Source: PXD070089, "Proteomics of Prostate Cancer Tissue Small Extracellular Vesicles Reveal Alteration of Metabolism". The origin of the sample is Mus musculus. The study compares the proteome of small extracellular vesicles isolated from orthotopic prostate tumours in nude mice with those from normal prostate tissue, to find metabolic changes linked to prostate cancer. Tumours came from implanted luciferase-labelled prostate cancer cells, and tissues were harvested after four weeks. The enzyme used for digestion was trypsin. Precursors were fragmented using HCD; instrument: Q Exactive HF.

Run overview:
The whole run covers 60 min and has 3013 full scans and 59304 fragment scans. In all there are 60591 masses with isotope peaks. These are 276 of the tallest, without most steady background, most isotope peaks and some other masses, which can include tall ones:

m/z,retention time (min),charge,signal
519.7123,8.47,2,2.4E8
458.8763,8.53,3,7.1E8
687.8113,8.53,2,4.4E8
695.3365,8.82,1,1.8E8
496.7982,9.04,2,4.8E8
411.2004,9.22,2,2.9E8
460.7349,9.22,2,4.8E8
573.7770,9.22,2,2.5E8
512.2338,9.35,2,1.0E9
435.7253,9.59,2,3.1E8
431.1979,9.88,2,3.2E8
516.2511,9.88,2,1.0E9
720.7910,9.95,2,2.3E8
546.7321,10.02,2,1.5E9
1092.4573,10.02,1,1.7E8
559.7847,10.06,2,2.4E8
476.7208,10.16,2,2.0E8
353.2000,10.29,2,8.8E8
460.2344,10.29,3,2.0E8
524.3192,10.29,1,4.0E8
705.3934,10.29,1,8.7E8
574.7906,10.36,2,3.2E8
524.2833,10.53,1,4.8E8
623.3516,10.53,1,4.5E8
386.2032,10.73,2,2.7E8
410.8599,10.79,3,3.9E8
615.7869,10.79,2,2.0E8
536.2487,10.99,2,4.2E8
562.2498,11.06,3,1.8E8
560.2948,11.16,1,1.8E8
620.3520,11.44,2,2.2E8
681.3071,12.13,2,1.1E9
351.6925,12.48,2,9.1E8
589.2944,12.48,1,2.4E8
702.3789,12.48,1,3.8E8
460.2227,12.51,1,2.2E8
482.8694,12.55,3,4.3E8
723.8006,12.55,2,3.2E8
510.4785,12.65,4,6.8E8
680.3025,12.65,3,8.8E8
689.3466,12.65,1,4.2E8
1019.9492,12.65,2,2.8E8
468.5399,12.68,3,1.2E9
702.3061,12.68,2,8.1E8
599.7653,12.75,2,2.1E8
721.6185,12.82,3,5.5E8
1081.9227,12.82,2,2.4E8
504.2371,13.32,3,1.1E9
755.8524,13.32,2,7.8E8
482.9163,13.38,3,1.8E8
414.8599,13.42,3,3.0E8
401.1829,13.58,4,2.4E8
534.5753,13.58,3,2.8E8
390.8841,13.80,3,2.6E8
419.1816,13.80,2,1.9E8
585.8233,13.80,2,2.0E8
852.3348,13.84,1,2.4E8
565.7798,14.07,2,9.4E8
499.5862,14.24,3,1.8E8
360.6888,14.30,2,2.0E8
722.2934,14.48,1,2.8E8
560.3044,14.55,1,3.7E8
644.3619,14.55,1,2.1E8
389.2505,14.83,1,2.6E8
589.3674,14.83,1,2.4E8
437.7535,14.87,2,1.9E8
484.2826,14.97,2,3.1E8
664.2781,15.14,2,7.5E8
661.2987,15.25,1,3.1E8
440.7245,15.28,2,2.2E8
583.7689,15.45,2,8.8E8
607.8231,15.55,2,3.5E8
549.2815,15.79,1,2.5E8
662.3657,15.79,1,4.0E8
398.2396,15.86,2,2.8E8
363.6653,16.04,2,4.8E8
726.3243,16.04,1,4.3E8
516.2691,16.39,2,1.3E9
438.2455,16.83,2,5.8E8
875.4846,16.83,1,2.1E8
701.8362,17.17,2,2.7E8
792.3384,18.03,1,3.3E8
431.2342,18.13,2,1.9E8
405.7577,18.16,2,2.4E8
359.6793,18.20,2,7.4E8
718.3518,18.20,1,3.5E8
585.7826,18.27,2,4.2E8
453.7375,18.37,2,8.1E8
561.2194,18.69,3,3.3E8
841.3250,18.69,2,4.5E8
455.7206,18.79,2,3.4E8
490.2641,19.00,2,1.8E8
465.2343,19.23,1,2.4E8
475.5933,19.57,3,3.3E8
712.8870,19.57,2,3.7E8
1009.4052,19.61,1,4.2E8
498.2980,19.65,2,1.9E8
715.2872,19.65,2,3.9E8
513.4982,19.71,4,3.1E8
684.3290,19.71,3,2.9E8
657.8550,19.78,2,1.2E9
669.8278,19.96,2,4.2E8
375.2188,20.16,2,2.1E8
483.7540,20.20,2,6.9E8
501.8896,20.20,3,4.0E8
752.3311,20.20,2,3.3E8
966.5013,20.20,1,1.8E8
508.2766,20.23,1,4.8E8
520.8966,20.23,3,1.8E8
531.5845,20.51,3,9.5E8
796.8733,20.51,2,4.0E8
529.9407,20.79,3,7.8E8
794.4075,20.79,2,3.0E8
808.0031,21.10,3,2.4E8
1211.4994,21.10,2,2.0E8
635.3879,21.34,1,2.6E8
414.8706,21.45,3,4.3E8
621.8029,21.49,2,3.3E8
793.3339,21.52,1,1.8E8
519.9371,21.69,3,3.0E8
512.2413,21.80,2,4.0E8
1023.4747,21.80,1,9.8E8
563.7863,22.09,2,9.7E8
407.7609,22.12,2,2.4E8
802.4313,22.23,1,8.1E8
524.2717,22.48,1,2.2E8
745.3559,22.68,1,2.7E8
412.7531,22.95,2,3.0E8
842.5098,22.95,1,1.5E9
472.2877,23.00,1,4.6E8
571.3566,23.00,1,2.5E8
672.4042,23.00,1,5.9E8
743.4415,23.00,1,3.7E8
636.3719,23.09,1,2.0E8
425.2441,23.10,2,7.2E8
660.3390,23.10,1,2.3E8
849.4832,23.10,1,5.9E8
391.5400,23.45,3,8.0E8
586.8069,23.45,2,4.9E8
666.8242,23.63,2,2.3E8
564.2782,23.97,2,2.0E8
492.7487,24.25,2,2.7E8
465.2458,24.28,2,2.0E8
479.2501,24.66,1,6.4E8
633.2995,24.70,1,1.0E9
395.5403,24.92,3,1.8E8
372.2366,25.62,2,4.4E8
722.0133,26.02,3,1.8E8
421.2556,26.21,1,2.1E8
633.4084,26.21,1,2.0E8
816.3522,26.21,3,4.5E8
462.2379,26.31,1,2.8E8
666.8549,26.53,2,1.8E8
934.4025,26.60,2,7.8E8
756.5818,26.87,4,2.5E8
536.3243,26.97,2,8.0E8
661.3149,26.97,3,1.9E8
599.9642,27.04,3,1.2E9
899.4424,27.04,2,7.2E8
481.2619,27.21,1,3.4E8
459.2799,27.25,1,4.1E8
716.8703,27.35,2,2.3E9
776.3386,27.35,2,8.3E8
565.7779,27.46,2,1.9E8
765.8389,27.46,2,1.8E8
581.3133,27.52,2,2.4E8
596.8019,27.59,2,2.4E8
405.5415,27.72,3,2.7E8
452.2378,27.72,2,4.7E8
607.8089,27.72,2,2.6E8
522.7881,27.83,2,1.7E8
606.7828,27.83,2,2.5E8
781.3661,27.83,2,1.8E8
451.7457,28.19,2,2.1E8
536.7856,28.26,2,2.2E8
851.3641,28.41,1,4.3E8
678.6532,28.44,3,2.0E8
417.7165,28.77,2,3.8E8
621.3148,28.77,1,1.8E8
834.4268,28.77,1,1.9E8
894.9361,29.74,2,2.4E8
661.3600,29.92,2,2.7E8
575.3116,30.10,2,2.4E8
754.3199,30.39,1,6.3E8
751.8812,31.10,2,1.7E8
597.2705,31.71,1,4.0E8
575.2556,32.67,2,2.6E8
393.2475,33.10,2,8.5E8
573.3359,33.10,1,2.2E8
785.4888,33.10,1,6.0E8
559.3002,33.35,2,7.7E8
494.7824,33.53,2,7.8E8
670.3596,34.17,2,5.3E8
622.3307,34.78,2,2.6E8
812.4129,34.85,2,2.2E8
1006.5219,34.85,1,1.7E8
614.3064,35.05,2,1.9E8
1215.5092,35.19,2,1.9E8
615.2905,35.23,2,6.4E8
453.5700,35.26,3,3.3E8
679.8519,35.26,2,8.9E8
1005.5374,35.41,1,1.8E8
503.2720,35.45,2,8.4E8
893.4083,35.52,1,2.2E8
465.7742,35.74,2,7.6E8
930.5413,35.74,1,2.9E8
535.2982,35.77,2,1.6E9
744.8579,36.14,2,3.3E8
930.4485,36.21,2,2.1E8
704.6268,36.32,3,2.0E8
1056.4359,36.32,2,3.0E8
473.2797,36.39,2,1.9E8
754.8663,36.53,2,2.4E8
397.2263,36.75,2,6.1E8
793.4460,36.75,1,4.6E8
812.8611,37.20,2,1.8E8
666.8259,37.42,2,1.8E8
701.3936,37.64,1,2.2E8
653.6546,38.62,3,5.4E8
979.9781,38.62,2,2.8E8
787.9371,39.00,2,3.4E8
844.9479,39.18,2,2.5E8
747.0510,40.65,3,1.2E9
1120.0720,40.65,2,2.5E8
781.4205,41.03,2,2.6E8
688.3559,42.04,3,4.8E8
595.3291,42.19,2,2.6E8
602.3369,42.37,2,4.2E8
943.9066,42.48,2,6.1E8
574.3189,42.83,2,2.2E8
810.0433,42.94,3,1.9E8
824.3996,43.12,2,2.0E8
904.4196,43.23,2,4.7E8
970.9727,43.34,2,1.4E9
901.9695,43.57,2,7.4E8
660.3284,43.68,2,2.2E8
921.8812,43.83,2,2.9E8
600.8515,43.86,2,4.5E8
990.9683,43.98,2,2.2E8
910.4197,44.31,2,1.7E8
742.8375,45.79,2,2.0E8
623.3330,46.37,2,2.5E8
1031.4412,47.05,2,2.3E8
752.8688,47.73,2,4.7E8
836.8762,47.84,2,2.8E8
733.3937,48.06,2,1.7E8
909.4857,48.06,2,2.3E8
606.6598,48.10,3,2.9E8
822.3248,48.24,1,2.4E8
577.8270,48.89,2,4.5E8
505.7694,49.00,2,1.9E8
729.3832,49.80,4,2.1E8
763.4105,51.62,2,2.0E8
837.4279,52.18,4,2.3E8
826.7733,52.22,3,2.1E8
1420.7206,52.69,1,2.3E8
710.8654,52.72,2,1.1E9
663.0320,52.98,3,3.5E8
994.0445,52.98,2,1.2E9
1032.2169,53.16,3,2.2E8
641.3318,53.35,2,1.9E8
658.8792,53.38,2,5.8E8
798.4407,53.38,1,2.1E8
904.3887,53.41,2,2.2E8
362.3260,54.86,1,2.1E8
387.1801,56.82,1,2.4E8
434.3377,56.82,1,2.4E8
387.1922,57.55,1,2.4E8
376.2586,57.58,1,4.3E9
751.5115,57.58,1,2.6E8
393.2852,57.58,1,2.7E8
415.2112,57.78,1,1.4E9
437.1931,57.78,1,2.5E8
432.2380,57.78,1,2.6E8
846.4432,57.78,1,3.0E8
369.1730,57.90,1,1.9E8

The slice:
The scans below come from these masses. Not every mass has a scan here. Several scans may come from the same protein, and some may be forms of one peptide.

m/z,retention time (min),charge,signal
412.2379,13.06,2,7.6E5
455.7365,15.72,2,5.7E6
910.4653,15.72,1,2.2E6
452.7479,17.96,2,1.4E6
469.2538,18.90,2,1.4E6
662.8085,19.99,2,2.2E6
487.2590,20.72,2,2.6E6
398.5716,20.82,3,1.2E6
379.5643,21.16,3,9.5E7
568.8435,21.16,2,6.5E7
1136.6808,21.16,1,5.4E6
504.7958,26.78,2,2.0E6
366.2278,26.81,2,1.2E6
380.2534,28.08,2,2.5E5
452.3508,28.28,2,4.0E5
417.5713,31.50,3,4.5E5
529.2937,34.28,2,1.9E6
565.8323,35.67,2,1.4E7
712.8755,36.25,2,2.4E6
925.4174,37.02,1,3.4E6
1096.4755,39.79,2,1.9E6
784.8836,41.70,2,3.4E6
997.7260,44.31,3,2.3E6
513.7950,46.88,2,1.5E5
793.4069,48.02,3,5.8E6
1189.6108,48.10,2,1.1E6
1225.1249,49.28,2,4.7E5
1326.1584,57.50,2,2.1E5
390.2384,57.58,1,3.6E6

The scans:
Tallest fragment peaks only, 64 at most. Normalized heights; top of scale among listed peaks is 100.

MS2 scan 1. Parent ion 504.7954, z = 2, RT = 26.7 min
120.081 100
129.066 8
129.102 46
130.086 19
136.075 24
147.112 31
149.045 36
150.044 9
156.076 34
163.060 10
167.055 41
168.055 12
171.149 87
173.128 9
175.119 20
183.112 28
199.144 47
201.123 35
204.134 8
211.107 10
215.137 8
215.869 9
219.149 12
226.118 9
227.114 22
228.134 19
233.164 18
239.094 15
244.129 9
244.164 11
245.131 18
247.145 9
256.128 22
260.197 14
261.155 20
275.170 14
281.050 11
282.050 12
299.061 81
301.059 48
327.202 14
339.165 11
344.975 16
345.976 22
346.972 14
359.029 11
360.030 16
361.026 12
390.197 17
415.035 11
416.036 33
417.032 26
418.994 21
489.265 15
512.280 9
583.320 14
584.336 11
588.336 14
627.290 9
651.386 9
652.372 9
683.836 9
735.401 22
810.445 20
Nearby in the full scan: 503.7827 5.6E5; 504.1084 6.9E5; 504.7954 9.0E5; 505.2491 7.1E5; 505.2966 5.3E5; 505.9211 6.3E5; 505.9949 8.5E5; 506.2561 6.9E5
Leading candidate: VVAGVATALAH - confident, 99%
From: Hemoglobin subunit beta-1 (Hbb-b1, P02088) (or a close relative)
Fragment matches:
a2 171.15
b2 199.14
y1 156.08
y2 227.11
y9 810.45
y6 583.32
b4 327.20
y5 512.28
b8-H2O 651.39

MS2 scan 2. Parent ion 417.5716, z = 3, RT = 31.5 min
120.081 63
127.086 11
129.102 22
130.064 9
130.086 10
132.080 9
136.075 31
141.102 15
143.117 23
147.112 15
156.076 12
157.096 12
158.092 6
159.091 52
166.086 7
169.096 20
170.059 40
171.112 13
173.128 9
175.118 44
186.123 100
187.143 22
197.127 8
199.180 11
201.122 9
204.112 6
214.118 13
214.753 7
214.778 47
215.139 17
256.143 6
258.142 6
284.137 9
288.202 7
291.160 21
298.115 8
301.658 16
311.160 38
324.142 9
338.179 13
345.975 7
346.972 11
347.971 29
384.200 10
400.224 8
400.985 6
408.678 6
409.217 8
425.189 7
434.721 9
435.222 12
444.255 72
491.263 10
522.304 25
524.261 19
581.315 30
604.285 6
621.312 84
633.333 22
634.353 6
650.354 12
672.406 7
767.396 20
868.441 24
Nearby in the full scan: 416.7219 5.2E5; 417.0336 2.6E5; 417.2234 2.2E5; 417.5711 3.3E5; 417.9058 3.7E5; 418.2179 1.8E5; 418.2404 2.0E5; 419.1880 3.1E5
Leading candidate: VGIITWHPTAR - confident, 99%
From: Coronin-1B (Coro1b, Q9WUM3)
Fragment matches:
y4 444.26
imm W 159.09
y1 175.12
y5 581.32
y7 868.44
a2 129.10
y5++ 291.16
y6 767.40
y4-NH3++ 214.12
b2 157.10
y8++ 491.26
y6++ 384.20
y7++ 434.72
internal TWH 425.19
y1-NH3 158.09

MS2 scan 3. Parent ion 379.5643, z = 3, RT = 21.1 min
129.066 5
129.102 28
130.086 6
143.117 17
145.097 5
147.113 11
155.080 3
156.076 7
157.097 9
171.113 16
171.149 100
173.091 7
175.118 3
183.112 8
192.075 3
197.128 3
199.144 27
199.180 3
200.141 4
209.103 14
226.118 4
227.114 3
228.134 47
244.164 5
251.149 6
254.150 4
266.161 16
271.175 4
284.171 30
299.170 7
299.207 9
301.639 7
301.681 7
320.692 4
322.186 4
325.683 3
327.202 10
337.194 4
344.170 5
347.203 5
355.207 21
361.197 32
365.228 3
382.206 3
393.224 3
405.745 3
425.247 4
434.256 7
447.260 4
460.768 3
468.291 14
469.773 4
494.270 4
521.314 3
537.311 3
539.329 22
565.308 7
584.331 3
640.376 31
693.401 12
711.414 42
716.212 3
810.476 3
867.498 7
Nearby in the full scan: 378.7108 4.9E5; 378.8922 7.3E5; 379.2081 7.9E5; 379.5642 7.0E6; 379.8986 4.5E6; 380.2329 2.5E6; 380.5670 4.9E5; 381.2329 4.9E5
Against scan 1, this peptide measures about 128.09 Da heavier. Recurring here: that scan's b2 and b4. Shifted by that mass: scan 1's y1 to 284.17 (y2 here), y2 to 355.21 (y3 here), y5 to 640.38 (y6 here), y6 to 711.41 (y7 here).
Leading candidate: VVAGVATALAHK - confident, 99%
From: Hemoglobin subunit beta-1 (Hbb-b1, P02088) (or a close relative)
Fragment matches:
a2 171.15
internal VAG 228.13
y7 711.41
y6 640.38
y2 284.17
y1-H2O 129.10
b2 199.14
y5 539.33
y3 355.21
internal VA-CO 143.12
internal VA 171.11
y2-H2O 266.16
internal AH 209.10
y4 468.29
y7-H2O 693.40
y1 147.11
b4 327.20
a4 299.21
internal GV 157.10
y9 867.50
internal AT 173.09
internal AGVA 299.17
y9++ 434.26
y1-NH3 130.09
y7-H2O++ 347.20
internal AG 129.07
internal AT-CO 145.10
y6++ 320.69
internal LAH 322.19
y9-H2O++ 425.25
y10++ 469.77
internal ALAH 393.22
y8++ 405.75
internal AT-H2O 155.08
y8 810.48
y10-H2O++ 460.77

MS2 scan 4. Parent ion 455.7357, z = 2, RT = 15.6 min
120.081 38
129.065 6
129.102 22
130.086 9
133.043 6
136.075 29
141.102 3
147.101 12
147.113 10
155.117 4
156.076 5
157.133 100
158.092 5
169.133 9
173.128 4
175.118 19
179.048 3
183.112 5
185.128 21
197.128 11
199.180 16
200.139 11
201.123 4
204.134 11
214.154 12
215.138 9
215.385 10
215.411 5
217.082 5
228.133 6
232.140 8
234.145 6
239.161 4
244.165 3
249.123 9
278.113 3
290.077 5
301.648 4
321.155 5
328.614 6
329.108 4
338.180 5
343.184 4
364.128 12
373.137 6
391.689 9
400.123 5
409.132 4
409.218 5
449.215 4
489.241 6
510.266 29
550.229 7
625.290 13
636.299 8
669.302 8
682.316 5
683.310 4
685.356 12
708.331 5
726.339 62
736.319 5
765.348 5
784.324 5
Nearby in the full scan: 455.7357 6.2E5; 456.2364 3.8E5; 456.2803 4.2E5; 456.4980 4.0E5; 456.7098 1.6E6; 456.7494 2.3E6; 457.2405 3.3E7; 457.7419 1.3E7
Leading candidate: AITDTAYR - confident, 99%
From: Myosin-9 (Myh9, Q8VDD5)
Fragment matches:
a2 157.13
y6 726.34
y4 510.27
imm Y 136.08
b2 185.13
y1 175.12
y5 625.29
internal IT-H2O 197.13
internal IT 215.14
y6-H2O 708.33
y2-NH3 321.16
y1-NH3 158.09
y2 338.18
y3 409.22
internal TD 217.08

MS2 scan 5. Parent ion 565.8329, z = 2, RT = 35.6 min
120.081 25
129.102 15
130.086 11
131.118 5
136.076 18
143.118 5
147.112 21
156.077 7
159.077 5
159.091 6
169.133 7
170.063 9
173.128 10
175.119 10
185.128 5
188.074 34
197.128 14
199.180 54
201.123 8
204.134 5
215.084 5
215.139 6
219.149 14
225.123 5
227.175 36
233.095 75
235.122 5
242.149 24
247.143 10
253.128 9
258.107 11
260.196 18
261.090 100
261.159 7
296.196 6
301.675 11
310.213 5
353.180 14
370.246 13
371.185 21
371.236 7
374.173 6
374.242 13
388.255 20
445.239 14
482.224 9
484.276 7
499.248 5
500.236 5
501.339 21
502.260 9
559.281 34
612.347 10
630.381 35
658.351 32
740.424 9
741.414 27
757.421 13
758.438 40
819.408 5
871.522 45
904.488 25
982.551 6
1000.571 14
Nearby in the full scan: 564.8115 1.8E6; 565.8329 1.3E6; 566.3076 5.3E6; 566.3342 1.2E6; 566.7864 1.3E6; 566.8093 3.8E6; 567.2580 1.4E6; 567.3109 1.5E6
Leading candidate: IIFVVGGPGSGK - confident, 99%
From: Adenylate kinase isoenzyme 1 (Ak1, Q9R0Y5)
Fragment matches:
a2 199.18
b2 227.18
y7 559.28
y8 658.35
imm F 120.08
y10 904.49
y1 147.11
y1-H2O 129.10
y5 445.24
b3 374.24
y9 757.42
y1-NH3 130.09
y6 502.26
y2 204.13

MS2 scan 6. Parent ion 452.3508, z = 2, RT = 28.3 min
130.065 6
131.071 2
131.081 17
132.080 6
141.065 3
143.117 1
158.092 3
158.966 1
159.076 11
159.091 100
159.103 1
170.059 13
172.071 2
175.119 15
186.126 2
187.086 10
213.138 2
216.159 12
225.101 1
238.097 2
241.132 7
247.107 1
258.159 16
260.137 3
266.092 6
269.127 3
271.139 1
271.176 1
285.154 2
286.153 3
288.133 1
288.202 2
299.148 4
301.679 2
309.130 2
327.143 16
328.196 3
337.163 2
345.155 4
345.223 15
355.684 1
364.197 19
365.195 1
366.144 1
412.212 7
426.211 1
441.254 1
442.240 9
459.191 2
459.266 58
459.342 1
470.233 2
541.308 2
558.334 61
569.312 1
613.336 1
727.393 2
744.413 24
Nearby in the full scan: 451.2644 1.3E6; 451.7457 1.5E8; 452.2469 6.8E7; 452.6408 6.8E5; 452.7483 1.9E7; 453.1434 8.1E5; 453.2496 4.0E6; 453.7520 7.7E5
Leading candidate: no peptide assigned

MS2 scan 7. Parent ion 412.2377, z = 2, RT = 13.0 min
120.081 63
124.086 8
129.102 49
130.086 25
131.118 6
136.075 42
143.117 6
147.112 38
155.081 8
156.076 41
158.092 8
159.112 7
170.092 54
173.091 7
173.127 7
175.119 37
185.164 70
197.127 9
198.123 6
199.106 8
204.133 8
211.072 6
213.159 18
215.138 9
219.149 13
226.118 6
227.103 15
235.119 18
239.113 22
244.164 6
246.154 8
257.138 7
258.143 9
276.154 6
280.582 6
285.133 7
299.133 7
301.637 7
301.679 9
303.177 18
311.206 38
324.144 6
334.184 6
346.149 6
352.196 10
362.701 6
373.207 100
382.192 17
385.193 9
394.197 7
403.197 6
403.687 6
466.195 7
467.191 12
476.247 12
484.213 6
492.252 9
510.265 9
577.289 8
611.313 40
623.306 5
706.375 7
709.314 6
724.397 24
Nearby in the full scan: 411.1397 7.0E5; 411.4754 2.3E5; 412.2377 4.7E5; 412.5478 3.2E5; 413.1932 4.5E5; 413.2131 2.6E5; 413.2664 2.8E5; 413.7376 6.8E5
Leading candidate: VLTHPEK - confident, 99%
From: Protein disulfide-isomerase A4 (Pdia4, P08003)
Fragment matches:
y3 373.21
a2 185.16
y1-H2O 129.10
y5 611.31
y1 147.11
y1-NH3 130.09
y6 724.40
b2 213.16
internal LTH 352.20
y4-H2O 492.25
y2-H2O 258.14
y4 510.27
y2 276.15
internal LTH-H2O 334.18
y6++ 362.70

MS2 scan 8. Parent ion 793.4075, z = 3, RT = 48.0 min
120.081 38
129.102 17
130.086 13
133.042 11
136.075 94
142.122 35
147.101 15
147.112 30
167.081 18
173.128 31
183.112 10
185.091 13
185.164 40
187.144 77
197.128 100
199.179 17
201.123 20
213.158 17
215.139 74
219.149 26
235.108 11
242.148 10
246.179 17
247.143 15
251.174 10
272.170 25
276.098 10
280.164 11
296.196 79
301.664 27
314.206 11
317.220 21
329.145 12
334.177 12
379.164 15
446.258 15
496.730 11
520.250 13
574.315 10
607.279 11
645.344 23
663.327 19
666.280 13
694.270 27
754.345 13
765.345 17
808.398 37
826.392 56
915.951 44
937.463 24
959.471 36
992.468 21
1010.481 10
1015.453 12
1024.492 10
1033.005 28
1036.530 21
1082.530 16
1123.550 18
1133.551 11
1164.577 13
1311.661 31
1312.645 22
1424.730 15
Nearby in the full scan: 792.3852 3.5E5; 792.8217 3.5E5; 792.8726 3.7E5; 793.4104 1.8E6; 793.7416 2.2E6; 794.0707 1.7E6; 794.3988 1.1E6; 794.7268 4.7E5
Leading candidate: ITVFSPDGHLFQVEYAQEAVK - confident, 99%
From: Proteasome subunit alpha type-7 (Psma7, Q9Z2U0) (or a close relative)
Fragment matches:
b2-H2O 197.13
imm Y 136.08
b3-H2O 296.20
a2 187.14
b2 215.14
y16++ 915.95
imm F 120.08
y17++ 959.47
y11 1311.66
internal TV-CO 173.13
y1 147.11
y18++ 1033.01
internal VF-CO 219.15
y8 937.46
y6 645.34
y9 1036.53
y3 317.22
internal TV 201.12
b12-NH3++ 663.33
internal SP-H2O 167.08
y1-H2O 129.10
y2 246.18
y19++ 1082.53
y12 1424.73
internal VF 247.14
y4 446.26
y1-NH3 130.09
internal PDGHL 520.25
y10 1164.58
internal SP 185.09
internal AQE 329.15
internal VFS 334.18
internal FS 235.11
b3 314.21
y5 574.32
y18-NH3++ 1024.49
internal TV-H2O 183.11

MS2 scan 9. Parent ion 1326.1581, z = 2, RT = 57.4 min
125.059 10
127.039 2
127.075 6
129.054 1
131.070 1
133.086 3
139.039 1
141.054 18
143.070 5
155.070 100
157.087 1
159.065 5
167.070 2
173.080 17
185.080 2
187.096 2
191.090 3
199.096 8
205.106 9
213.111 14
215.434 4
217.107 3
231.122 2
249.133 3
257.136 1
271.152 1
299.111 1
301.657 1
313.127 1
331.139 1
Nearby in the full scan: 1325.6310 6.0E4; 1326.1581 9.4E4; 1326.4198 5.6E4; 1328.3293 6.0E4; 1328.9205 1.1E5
Leading candidate: none found

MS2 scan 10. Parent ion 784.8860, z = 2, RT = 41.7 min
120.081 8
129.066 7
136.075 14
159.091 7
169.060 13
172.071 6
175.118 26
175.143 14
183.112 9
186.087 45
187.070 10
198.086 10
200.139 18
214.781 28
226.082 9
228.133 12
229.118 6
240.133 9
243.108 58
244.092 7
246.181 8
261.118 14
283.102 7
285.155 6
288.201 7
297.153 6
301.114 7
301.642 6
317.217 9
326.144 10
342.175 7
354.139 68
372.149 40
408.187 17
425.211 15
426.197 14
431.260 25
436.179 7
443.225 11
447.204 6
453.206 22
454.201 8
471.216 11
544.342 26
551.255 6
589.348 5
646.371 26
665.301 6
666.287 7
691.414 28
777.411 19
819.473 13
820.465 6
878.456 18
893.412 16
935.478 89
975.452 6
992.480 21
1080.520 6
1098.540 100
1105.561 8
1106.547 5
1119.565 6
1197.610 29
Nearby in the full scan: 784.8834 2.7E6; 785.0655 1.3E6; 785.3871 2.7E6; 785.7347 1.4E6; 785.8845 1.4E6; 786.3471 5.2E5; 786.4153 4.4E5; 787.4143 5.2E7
Leading candidate: EGGQVYGTMGGMLIR - confident, 99%
From: Proteasome subunit beta type-9 (Psmb9, P28076)
Fragment matches:
y10 1098.54
y9 935.48
b4-H2O 354.14
internal GGQ 243.11
internal GQ 186.09
b4 372.15
y11 1197.61
y1 175.12
y6 646.37
b5-H2O 453.21
y7 777.41
internal QV-CO 200.14
y8 878.46
imm Y 136.08
b2-H2O 169.06
internal QV 228.13
b5 471.22
a5 443.23
b2 187.07
b3-H2O 226.08
b3 244.09
y2 288.20
internal GGQV 342.18
y10-H2O 1080.52
internal GQV 285.16
y5 589.35

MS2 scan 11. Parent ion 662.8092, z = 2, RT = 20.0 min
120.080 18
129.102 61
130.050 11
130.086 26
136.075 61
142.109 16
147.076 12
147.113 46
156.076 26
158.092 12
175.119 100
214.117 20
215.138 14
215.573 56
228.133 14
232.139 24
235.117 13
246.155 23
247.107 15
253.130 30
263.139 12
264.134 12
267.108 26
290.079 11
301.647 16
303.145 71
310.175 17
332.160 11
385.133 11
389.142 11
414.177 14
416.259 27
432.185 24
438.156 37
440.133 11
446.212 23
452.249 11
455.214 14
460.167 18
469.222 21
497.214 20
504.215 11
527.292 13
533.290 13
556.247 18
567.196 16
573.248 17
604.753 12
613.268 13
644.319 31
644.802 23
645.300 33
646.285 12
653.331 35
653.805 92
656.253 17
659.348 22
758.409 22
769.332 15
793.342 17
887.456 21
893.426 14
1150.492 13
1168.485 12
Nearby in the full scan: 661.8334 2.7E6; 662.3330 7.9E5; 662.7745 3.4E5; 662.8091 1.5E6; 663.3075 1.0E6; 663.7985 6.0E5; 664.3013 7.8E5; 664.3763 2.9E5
Leading candidate: VNSDEVGGEALGR, carrying a sodium ion in place of a proton (+21.982 Da) at an undetermined site - probable, 90%
From: Hemoglobin subunit beta-1 (Hbb-b1, P02088) (or a close relative)
Fragment matches:
y1 175.12
prec-H2O++ 653.81
b4 438.16
y4 416.26
y2 232.14
y7 659.35
y8 758.41
y9 887.46
b2 214.12
y11++ 556.25
b5 567.20
y5-H2O 527.29
y12++ 613.27
b12 1150.49
y1-NH3 158.09
y12-NH3++ 604.75
y10-NH3++ 504.22

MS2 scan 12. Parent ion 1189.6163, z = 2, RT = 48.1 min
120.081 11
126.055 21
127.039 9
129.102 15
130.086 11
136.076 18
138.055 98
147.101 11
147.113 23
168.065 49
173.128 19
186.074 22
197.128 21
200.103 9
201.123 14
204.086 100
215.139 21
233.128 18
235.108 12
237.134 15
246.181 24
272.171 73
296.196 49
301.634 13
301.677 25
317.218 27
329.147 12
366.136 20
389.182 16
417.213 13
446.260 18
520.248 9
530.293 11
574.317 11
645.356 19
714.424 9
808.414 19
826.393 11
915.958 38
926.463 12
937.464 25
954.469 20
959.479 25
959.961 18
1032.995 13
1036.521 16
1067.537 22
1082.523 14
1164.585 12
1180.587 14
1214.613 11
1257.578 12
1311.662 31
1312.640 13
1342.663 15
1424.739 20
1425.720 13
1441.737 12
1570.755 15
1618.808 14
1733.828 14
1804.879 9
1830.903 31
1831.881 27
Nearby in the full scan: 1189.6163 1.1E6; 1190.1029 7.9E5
Same neutral mass as scan 8, at another charge and at about the same time. Recurring here: scan 8's y9, y10, y11, y12, y16++, y17++, y18++ and y19++.
Leading candidate: ITVFSPDGHLFQVEYAQEAVK - probable, 90%
From: Proteasome subunit alpha type-7 (Psma7, Q9Z2U0) (or a close relative)
Fragment matches:
b3-H2O 296.20
y16++ 915.96
y11 1311.66
y16 1830.90
y3 317.22
y17++ 959.48
y8 937.46
y2 246.18
y1 147.11
b10 1067.54
b2 215.14
b2-H2O 197.13
b9 954.47
y12 1424.74
internal TV-CO 173.13
y7 808.41
b6 645.36
y4 446.26
imm Y 136.08
y9 1036.52
y1-H2O 129.10
b12 1342.66
b15 1733.83
y19++ 1082.52
prec-H2O++ 1180.59
y14 1618.81
internal TV 201.12
y18++ 1033.00
a9 926.46
internal FS 235.11
b13 1441.74
internal AQE 329.15
y10 1164.59
y5 574.32
b11 1214.61
imm F 120.08
b5-H2O 530.29
y1-NH3 130.09
internal AQ 200.10
b16 1804.88
internal PDGHL 520.25

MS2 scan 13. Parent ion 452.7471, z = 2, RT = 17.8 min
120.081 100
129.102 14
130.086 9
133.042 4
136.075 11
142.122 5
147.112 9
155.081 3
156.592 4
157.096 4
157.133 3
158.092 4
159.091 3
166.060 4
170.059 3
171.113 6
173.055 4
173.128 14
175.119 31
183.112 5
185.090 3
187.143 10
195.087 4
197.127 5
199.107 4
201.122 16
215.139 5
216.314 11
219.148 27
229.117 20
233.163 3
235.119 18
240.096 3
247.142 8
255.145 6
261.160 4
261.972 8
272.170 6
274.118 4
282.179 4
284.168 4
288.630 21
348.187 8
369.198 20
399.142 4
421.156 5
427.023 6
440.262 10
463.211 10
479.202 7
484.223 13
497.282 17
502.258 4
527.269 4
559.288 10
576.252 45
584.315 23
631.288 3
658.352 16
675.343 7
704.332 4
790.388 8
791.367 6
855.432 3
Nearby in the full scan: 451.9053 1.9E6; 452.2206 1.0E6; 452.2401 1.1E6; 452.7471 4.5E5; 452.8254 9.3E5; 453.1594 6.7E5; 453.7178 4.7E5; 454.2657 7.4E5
Compared with scan 5, the neutral mass is about 226.17 Da lighter. Recurring here: that scan's y1, y6, y7 and y8.
Leading candidate: FVVGGPGSGK - likely, 80%
From: Adenylate kinase isoenzyme 1 (Ak1, Q9R0Y5), if the peptide is right
Fragment matches:
imm F 120.08
a2 219.15
y8 658.35
y1-H2O 129.10
y7 559.29
y1 147.11
y1-NH3 130.09
b2 247.14
y4 348.19
y6 502.26

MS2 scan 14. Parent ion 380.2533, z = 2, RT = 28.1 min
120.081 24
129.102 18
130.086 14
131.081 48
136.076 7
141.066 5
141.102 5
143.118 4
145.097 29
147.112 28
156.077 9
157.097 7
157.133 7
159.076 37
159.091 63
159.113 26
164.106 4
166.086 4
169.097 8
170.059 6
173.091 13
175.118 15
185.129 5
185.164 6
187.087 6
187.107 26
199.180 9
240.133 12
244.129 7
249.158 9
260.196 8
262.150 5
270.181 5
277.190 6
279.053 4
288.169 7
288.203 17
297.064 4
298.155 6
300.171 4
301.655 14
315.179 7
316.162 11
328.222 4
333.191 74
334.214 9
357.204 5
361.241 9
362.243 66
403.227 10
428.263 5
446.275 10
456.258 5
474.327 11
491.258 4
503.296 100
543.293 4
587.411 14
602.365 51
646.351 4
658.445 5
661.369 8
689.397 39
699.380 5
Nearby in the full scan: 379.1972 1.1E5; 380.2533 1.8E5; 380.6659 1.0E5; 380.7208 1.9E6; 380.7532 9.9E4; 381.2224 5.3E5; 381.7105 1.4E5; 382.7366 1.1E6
Leading candidate: TAILTLK - probable, 90%
From: Proteasome subunit alpha type-2 (Psma2, P49722) (or a close relative)
Fragment matches:
a2 145.10
y1 147.11
y1-H2O 129.10
y5 587.41
y1-NH3 130.09
b2 173.09
y4 474.33
y3 361.24
y2 260.20
y6 658.45

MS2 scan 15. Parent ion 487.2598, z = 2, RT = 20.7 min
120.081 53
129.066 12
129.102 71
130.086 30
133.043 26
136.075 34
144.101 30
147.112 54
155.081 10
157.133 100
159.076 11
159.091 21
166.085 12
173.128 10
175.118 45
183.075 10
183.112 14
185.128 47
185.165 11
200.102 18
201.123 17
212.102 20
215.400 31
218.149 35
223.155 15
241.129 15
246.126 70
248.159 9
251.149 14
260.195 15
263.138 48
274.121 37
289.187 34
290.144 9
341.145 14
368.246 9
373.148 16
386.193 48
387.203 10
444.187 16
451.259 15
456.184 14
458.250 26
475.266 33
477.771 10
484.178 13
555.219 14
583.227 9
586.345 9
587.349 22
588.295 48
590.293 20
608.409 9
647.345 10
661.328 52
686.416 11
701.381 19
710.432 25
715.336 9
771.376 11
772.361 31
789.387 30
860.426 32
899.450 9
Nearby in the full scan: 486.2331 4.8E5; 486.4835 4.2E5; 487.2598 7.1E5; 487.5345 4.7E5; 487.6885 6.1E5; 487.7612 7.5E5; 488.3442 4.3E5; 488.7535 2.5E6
Leading candidate: LAQADWAAK - confident, 99%
From: Myosin-9 (Myh9, Q8VDD5)
Fragment matches:
a2 157.13
y1-H2O 129.10
y1 147.11
y6 661.33
y7-H2O++ 386.19
b2 185.13
y2 218.15
y3 289.19
y4 475.27
y8 860.43
y7-NH3 772.36
y7 789.39
y1-NH3 130.09
imm W 159.09
y5 590.29
y2-NH3 201.12
internal ADW 373.15
internal ADWA 444.19
y7-H2O 771.38

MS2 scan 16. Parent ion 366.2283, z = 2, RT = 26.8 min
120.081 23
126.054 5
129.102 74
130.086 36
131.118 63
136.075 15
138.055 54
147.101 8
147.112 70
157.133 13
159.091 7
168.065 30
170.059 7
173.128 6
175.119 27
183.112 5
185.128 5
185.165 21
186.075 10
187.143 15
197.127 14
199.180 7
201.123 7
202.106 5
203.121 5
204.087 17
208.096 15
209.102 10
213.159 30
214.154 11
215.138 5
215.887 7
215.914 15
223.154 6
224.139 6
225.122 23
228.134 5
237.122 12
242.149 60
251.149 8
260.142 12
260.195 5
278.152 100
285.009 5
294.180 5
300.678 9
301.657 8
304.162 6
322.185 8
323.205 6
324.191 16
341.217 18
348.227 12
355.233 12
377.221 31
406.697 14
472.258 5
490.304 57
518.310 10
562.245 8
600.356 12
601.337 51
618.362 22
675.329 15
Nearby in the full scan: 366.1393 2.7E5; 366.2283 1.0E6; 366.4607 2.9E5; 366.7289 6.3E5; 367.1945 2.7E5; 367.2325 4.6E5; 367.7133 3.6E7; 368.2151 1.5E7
Leading candidate: GAIVMLK - possible, 45% / IGGMILK - unlikely, 5%
The evidence is split between these peptides.
From: Spectrin beta chain, erythrocytic (Sptb, P15508), if the peptide is right
Fragment matches (top candidate):
y1-H2O 129.10
y1 147.11
b3 242.15
y4 490.30
y1-NH3 130.09
b4 341.22
a3 214.15
b4-H2O 323.21
b3-H2O 224.14
y2 260.20
b5 472.26

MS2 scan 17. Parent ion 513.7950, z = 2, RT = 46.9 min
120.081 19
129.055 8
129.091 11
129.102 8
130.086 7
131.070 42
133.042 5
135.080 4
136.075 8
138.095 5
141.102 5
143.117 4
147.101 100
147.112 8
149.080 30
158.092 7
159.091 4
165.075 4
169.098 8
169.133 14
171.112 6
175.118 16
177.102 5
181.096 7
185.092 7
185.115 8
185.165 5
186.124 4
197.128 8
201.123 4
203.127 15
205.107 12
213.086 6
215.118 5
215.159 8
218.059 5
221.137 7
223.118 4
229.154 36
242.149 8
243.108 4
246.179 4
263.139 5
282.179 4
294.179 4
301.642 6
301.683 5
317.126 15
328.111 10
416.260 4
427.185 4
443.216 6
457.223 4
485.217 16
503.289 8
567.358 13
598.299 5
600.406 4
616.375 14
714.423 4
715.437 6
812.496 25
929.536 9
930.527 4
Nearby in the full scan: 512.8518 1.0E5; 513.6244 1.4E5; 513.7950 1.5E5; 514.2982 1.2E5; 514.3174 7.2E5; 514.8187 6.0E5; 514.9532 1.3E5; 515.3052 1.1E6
Leading candidate: PDDVLQLVK - likely, 80%
From: Dipeptidase 1 (Dpep1, P31428), if the peptide is right
Fragment matches:
y2-NH3 229.15
b3 328.11
y8 929.54
y1-H2O 129.10
y1 147.11
y1-NH3 130.09
a2 185.09
b2 213.09
y2 246.18
b4 427.19
y5 600.41

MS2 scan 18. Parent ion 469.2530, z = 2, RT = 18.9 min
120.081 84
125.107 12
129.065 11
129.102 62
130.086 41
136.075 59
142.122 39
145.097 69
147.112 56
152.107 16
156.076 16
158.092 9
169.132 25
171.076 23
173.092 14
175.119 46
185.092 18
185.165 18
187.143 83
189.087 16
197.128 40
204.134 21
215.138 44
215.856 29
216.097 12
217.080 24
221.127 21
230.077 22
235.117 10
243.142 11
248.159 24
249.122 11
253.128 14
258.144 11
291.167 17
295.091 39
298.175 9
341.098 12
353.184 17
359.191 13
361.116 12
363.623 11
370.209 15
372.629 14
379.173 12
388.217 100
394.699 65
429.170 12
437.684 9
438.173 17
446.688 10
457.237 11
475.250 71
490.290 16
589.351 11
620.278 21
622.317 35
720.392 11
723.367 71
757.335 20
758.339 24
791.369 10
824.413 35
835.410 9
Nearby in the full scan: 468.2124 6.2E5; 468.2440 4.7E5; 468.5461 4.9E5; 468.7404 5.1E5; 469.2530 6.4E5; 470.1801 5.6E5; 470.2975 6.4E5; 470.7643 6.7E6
Leading candidate: LTTFSPSGK - confident, 99%
From: Proteasome subunit alpha type-2 (Psma2, P49722)
Fragment matches:
y4 388.22
imm F 120.08
a2 187.14
y7 723.37
y5 475.25
y1-H2O 129.10
y1 147.11
b2 215.14
y1-NH3 130.09
b2-H2O 197.13
y6 622.32
y8 824.41
y2 204.13
internal TF-CO 221.13
internal SP 185.09
y7-H2O++ 353.18
y3 291.17
y4-H2O 370.21
y5-H2O 457.24
internal TF 249.12
b3-H2O 298.18

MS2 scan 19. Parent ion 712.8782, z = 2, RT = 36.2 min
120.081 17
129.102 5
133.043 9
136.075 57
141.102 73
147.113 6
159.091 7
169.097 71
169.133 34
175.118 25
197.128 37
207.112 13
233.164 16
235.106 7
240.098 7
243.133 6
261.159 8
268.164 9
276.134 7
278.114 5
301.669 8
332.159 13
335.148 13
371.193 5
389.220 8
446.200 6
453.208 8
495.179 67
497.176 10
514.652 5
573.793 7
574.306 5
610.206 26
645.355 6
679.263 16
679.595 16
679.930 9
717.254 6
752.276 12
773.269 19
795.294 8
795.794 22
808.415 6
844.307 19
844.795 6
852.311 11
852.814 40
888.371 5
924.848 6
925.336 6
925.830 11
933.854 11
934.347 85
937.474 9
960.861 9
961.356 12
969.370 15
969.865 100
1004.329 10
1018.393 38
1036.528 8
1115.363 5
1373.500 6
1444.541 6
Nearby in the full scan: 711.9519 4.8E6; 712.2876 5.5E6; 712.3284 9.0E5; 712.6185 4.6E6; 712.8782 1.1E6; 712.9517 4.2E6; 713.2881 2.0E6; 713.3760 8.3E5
Relative to scan 8, this peptide measures about 953.46 Da lighter. The peaks in common include scan 8's y1, y6 and y9.
Leading candidate: LFQVEYAQEAVK - likely, 70%
From: Proteasome subunit alpha type-7 (Psma7, Q9Z2U0) (or a close relative), if the peptide is right
Fragment matches:
imm Y 136.08
imm F 120.08
a2 233.16
b3 389.22
y9 1036.53
b2 261.16
y10-H2O++ 573.79
y7 808.42
y6 645.36
y1 147.11
y1-H2O 129.10

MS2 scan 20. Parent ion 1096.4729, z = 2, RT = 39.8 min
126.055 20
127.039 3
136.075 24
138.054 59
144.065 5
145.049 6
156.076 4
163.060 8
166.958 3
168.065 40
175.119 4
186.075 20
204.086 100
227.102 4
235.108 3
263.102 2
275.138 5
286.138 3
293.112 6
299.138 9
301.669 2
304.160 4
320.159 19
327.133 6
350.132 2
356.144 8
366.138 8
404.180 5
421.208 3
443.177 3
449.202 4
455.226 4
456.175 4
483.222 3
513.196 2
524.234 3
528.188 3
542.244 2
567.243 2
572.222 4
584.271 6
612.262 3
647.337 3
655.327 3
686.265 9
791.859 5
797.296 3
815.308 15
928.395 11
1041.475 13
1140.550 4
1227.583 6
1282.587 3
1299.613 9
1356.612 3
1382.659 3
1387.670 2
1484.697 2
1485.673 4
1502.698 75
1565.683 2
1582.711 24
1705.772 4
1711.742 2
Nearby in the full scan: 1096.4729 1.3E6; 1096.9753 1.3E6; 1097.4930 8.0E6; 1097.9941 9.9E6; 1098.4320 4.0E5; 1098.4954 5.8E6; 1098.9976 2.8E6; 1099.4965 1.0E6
Leading candidate: DFLN(+892.32)YTLEER - probable, 90%
From: Solute carrier family 2, facilitated glucose transporter member 3 (Slc2a3, P32037)
Fragment matches:
oxonium HexNAc 204.09
Y1 1502.70
oxonium HexNAc fragment 138.05
oxonium HexNAc-2H2O 168.07
imm Y 136.08
oxonium HexNAc-H2O 186.08
Y0 1299.61
oxonium HexHexNAc 366.14
oxonium HexNAc fragment 144.07
Y2 1705.77
y2 304.16
y1 175.12
y5 647.34
a2 235.11
oxonium Hex2HexNAc 528.19
b2 263.10

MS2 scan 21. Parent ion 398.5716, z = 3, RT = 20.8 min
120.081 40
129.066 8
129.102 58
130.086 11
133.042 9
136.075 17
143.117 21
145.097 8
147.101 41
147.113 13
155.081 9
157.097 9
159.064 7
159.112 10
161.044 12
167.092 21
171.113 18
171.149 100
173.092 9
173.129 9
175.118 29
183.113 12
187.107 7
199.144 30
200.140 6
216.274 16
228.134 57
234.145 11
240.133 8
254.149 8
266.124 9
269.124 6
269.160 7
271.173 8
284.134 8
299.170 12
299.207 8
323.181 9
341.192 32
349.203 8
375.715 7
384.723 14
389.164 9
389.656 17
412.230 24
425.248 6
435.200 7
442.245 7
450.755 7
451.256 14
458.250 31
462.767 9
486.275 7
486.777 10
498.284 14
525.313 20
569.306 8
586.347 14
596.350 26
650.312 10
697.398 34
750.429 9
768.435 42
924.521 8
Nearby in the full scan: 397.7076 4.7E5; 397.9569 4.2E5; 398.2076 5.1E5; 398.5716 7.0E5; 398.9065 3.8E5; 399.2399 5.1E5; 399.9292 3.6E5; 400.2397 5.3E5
Against scan 3, the neutral mass is about 57.02 Da heavier. Shared peaks include that scan's b2 and y1. Shifted by that mass: that scan's y2 to 341.19, y3 to 412.23, y4 to 525.31, y5 to 596.35, y6 to 697.40.
Leading candidate: VVAGVATALAH(+57.02)K - probable, 90%
From: Hemoglobin subunit beta-1 (Hbb-b1, P02088) (or a close relative)
Fragment matches:
a2 171.15
y1-H2O 129.10
internal VAG 228.13
y7 768.44
y6 697.40
y2 341.19
b2 199.14
y5 596.35
y3 412.23
y4 525.31
y7++ 384.72
y10++ 498.28
y1 147.11
internal AGVA 299.17
y1-NH3 130.09
y2-H2O 323.18
y9++ 462.77
y7-H2O 750.43
y6++ 349.20
y9 924.52
y7-H2O++ 375.72
y8-H2O++ 425.25

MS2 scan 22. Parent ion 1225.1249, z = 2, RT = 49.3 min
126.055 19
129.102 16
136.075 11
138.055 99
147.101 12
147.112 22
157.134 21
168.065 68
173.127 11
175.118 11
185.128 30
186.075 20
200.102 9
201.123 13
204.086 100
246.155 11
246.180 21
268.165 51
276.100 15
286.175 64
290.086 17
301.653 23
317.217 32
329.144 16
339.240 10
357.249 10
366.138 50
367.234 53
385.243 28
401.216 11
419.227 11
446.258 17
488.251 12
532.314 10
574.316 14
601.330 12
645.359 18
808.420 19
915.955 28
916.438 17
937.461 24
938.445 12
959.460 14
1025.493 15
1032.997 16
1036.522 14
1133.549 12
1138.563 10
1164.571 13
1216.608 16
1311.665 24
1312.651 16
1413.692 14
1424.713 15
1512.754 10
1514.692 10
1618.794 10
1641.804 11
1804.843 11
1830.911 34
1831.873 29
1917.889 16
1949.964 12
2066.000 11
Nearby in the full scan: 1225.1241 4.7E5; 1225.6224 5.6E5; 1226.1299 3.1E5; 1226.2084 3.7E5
Relative to scan 12, the neutral mass is about 71.02 Da heavier. Recurring here: scan 12's y9, y10, y11, y14, y16, y16++, y17++ and y18++. Moved by the same mass: that scan's b9 to 1025.49 (b10 here), b12 to 1413.69 (b13 here), b13 to 1512.75 (b14 here).
Leading candidate: AITVFSPDGHLFQVEYAQEAVK - confident, 99%
From: Proteasome subunit alpha type-7 (Psma7, Q9Z2U0) (or a close relative)
Fragment matches:
b3 286.18
b4-H2O 367.23
b3-H2O 268.17
y16 1830.91
y3 317.22
b2 185.13
b4 385.24
y16++ 915.96
y11 1311.67
y8 937.46
y1 147.11
a2 157.13
y2 246.18
y7 808.42
y6 645.36
y4 446.26
internal AQE 329.14
y18++ 1033.00
prec-NH3++ 1216.61
y1-H2O 129.10
b10 1025.49
y17++ 959.46
y9 1036.52
y5 574.32
b13 1413.69
internal TV 201.12
y10 1164.57
b6-H2O 601.33
internal TV-CO 173.13
imm Y 136.08
b15 1641.80
b14 1512.75
y14 1618.79
b5 532.31
a4 357.25
internal AQ 200.10

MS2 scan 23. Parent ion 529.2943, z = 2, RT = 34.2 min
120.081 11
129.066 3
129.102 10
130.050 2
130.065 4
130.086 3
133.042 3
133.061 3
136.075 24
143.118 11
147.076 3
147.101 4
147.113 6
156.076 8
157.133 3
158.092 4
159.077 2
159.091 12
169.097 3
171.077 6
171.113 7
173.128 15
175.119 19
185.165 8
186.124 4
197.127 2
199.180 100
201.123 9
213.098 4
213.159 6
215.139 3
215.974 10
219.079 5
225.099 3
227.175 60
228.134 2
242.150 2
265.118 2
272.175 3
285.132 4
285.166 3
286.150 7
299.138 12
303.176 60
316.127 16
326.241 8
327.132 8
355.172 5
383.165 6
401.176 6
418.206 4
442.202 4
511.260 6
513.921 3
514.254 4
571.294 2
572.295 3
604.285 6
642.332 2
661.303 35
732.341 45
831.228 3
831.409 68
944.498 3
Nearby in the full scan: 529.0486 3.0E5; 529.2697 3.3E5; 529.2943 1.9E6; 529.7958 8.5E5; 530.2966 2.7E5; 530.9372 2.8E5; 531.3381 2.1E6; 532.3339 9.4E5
Leading candidate: LIVAGWDQR - confident, 99%
From: Proteasome subunit beta type-9 (Psmb9, P28076)
Fragment matches:
a2 199.18
y7 831.41
y2 303.18
b2 227.18
y6 732.34
y5 661.30
y1 175.12
imm W 159.09
internal VA-CO 143.12
b3 326.24
internal IV-CO 185.17
y2-NH3 286.15
internal VA 171.11
y4 604.29
y3-NH3 401.18
internal IV 213.16
y1-NH3 158.09
y3 418.21
y8 944.50
y2-H2O 285.17
internal AG 129.07
internal VAG 228.13

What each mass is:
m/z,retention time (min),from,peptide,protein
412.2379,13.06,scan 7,VLTHPEK,Pdia4
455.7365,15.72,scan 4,AITDTAYR,Myh9
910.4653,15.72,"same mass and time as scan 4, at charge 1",AITDTAYR,Myh9
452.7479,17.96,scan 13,FVVGGPGSGK (uncertain),"Ak1, if the peptide is right"
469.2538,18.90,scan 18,LTTFSPSGK,Psma2
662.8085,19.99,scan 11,"VNSDEVGGEALGR, carrying a sodium ion in place of a proton (+21.982 Da) at an undetermined site",Hbb-b1 (or a close relative)
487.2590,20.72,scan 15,LAQADWAAK,Myh9
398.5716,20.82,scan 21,VVAGVATALAH(+57.02)K,Hbb-b1 (or a close relative)
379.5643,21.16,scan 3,VVAGVATALAHK,Hbb-b1 (or a close relative)
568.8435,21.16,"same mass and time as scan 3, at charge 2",VVAGVATALAHK,Hbb-b1 (or a close relative)
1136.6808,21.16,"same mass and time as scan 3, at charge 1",VVAGVATALAHK,Hbb-b1 (or a close relative)
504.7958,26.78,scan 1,VVAGVATALAH,Hbb-b1 (or a close relative)
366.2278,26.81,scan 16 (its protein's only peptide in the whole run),GAIVMLK (only a guess),"Sptb, if the peptide is right (rests on one peptide)"
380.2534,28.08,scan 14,TAILTLK,Psma2 (or a close relative)
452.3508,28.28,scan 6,unassigned,-
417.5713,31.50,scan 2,VGIITWHPTAR,Coro1b
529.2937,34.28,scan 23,LIVAGWDQR,Psmb9
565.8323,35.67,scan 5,IIFVVGGPGSGK,Ak1
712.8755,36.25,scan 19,LFQVEYAQEAVK (uncertain),"Psma7 (or a close relative), if the peptide is right"
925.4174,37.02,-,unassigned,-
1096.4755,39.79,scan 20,DFLN(+892.32)YTLEER,Slc2a3
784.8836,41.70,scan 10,EGGQVYGTMGGMLIR,Psmb9
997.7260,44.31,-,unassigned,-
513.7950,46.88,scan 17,PDDVLQLVK (uncertain),"Dpep1, if the peptide is right"
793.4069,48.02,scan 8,ITVFSPDGHLFQVEYAQEAVK,Psma7 (or a close relative)
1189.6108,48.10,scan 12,ITVFSPDGHLFQVEYAQEAVK,Psma7 (or a close relative)
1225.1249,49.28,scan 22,AITVFSPDGHLFQVEYAQEAVK,Psma7 (or a close relative)
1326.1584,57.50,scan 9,unassigned,-
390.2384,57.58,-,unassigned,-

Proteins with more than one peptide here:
- Scans 1, 3, 11 and 21: 3 peptides of Hemoglobin subunit beta-1 (Hbb-b1, P02088). These scans cover residues 19-31 and 134-145 of its 147 residues. 2 of the peptides could also come from a close relative.
- Scans 4 and 15: 2 peptides of Myosin-9 (Myh9, Q8VDD5). These scans cover residues 21-29 and 152-159 of its 1960 residues.
- Scans 8, 12 and 22: 2 peptides of Proteasome subunit alpha type-7 (Psma7, Q9Z2U0). These scans cover residues 6-27 of its 248 residues. Each could also come from a close relative. Scan 19 may belong here too.
- Scans 10 and 23: 2 peptides of Proteasome subunit beta type-9 (Psmb9, P28076). These scans cover residues 118-141 of its 219 residues.
- Scans 14 and 18: 2 peptides of Proteasome subunit alpha type-2 (Psma2, P49722). These scans cover residues 10-18 and 190-196 of its 234 residues. 1 of the peptides could also come from a close relative.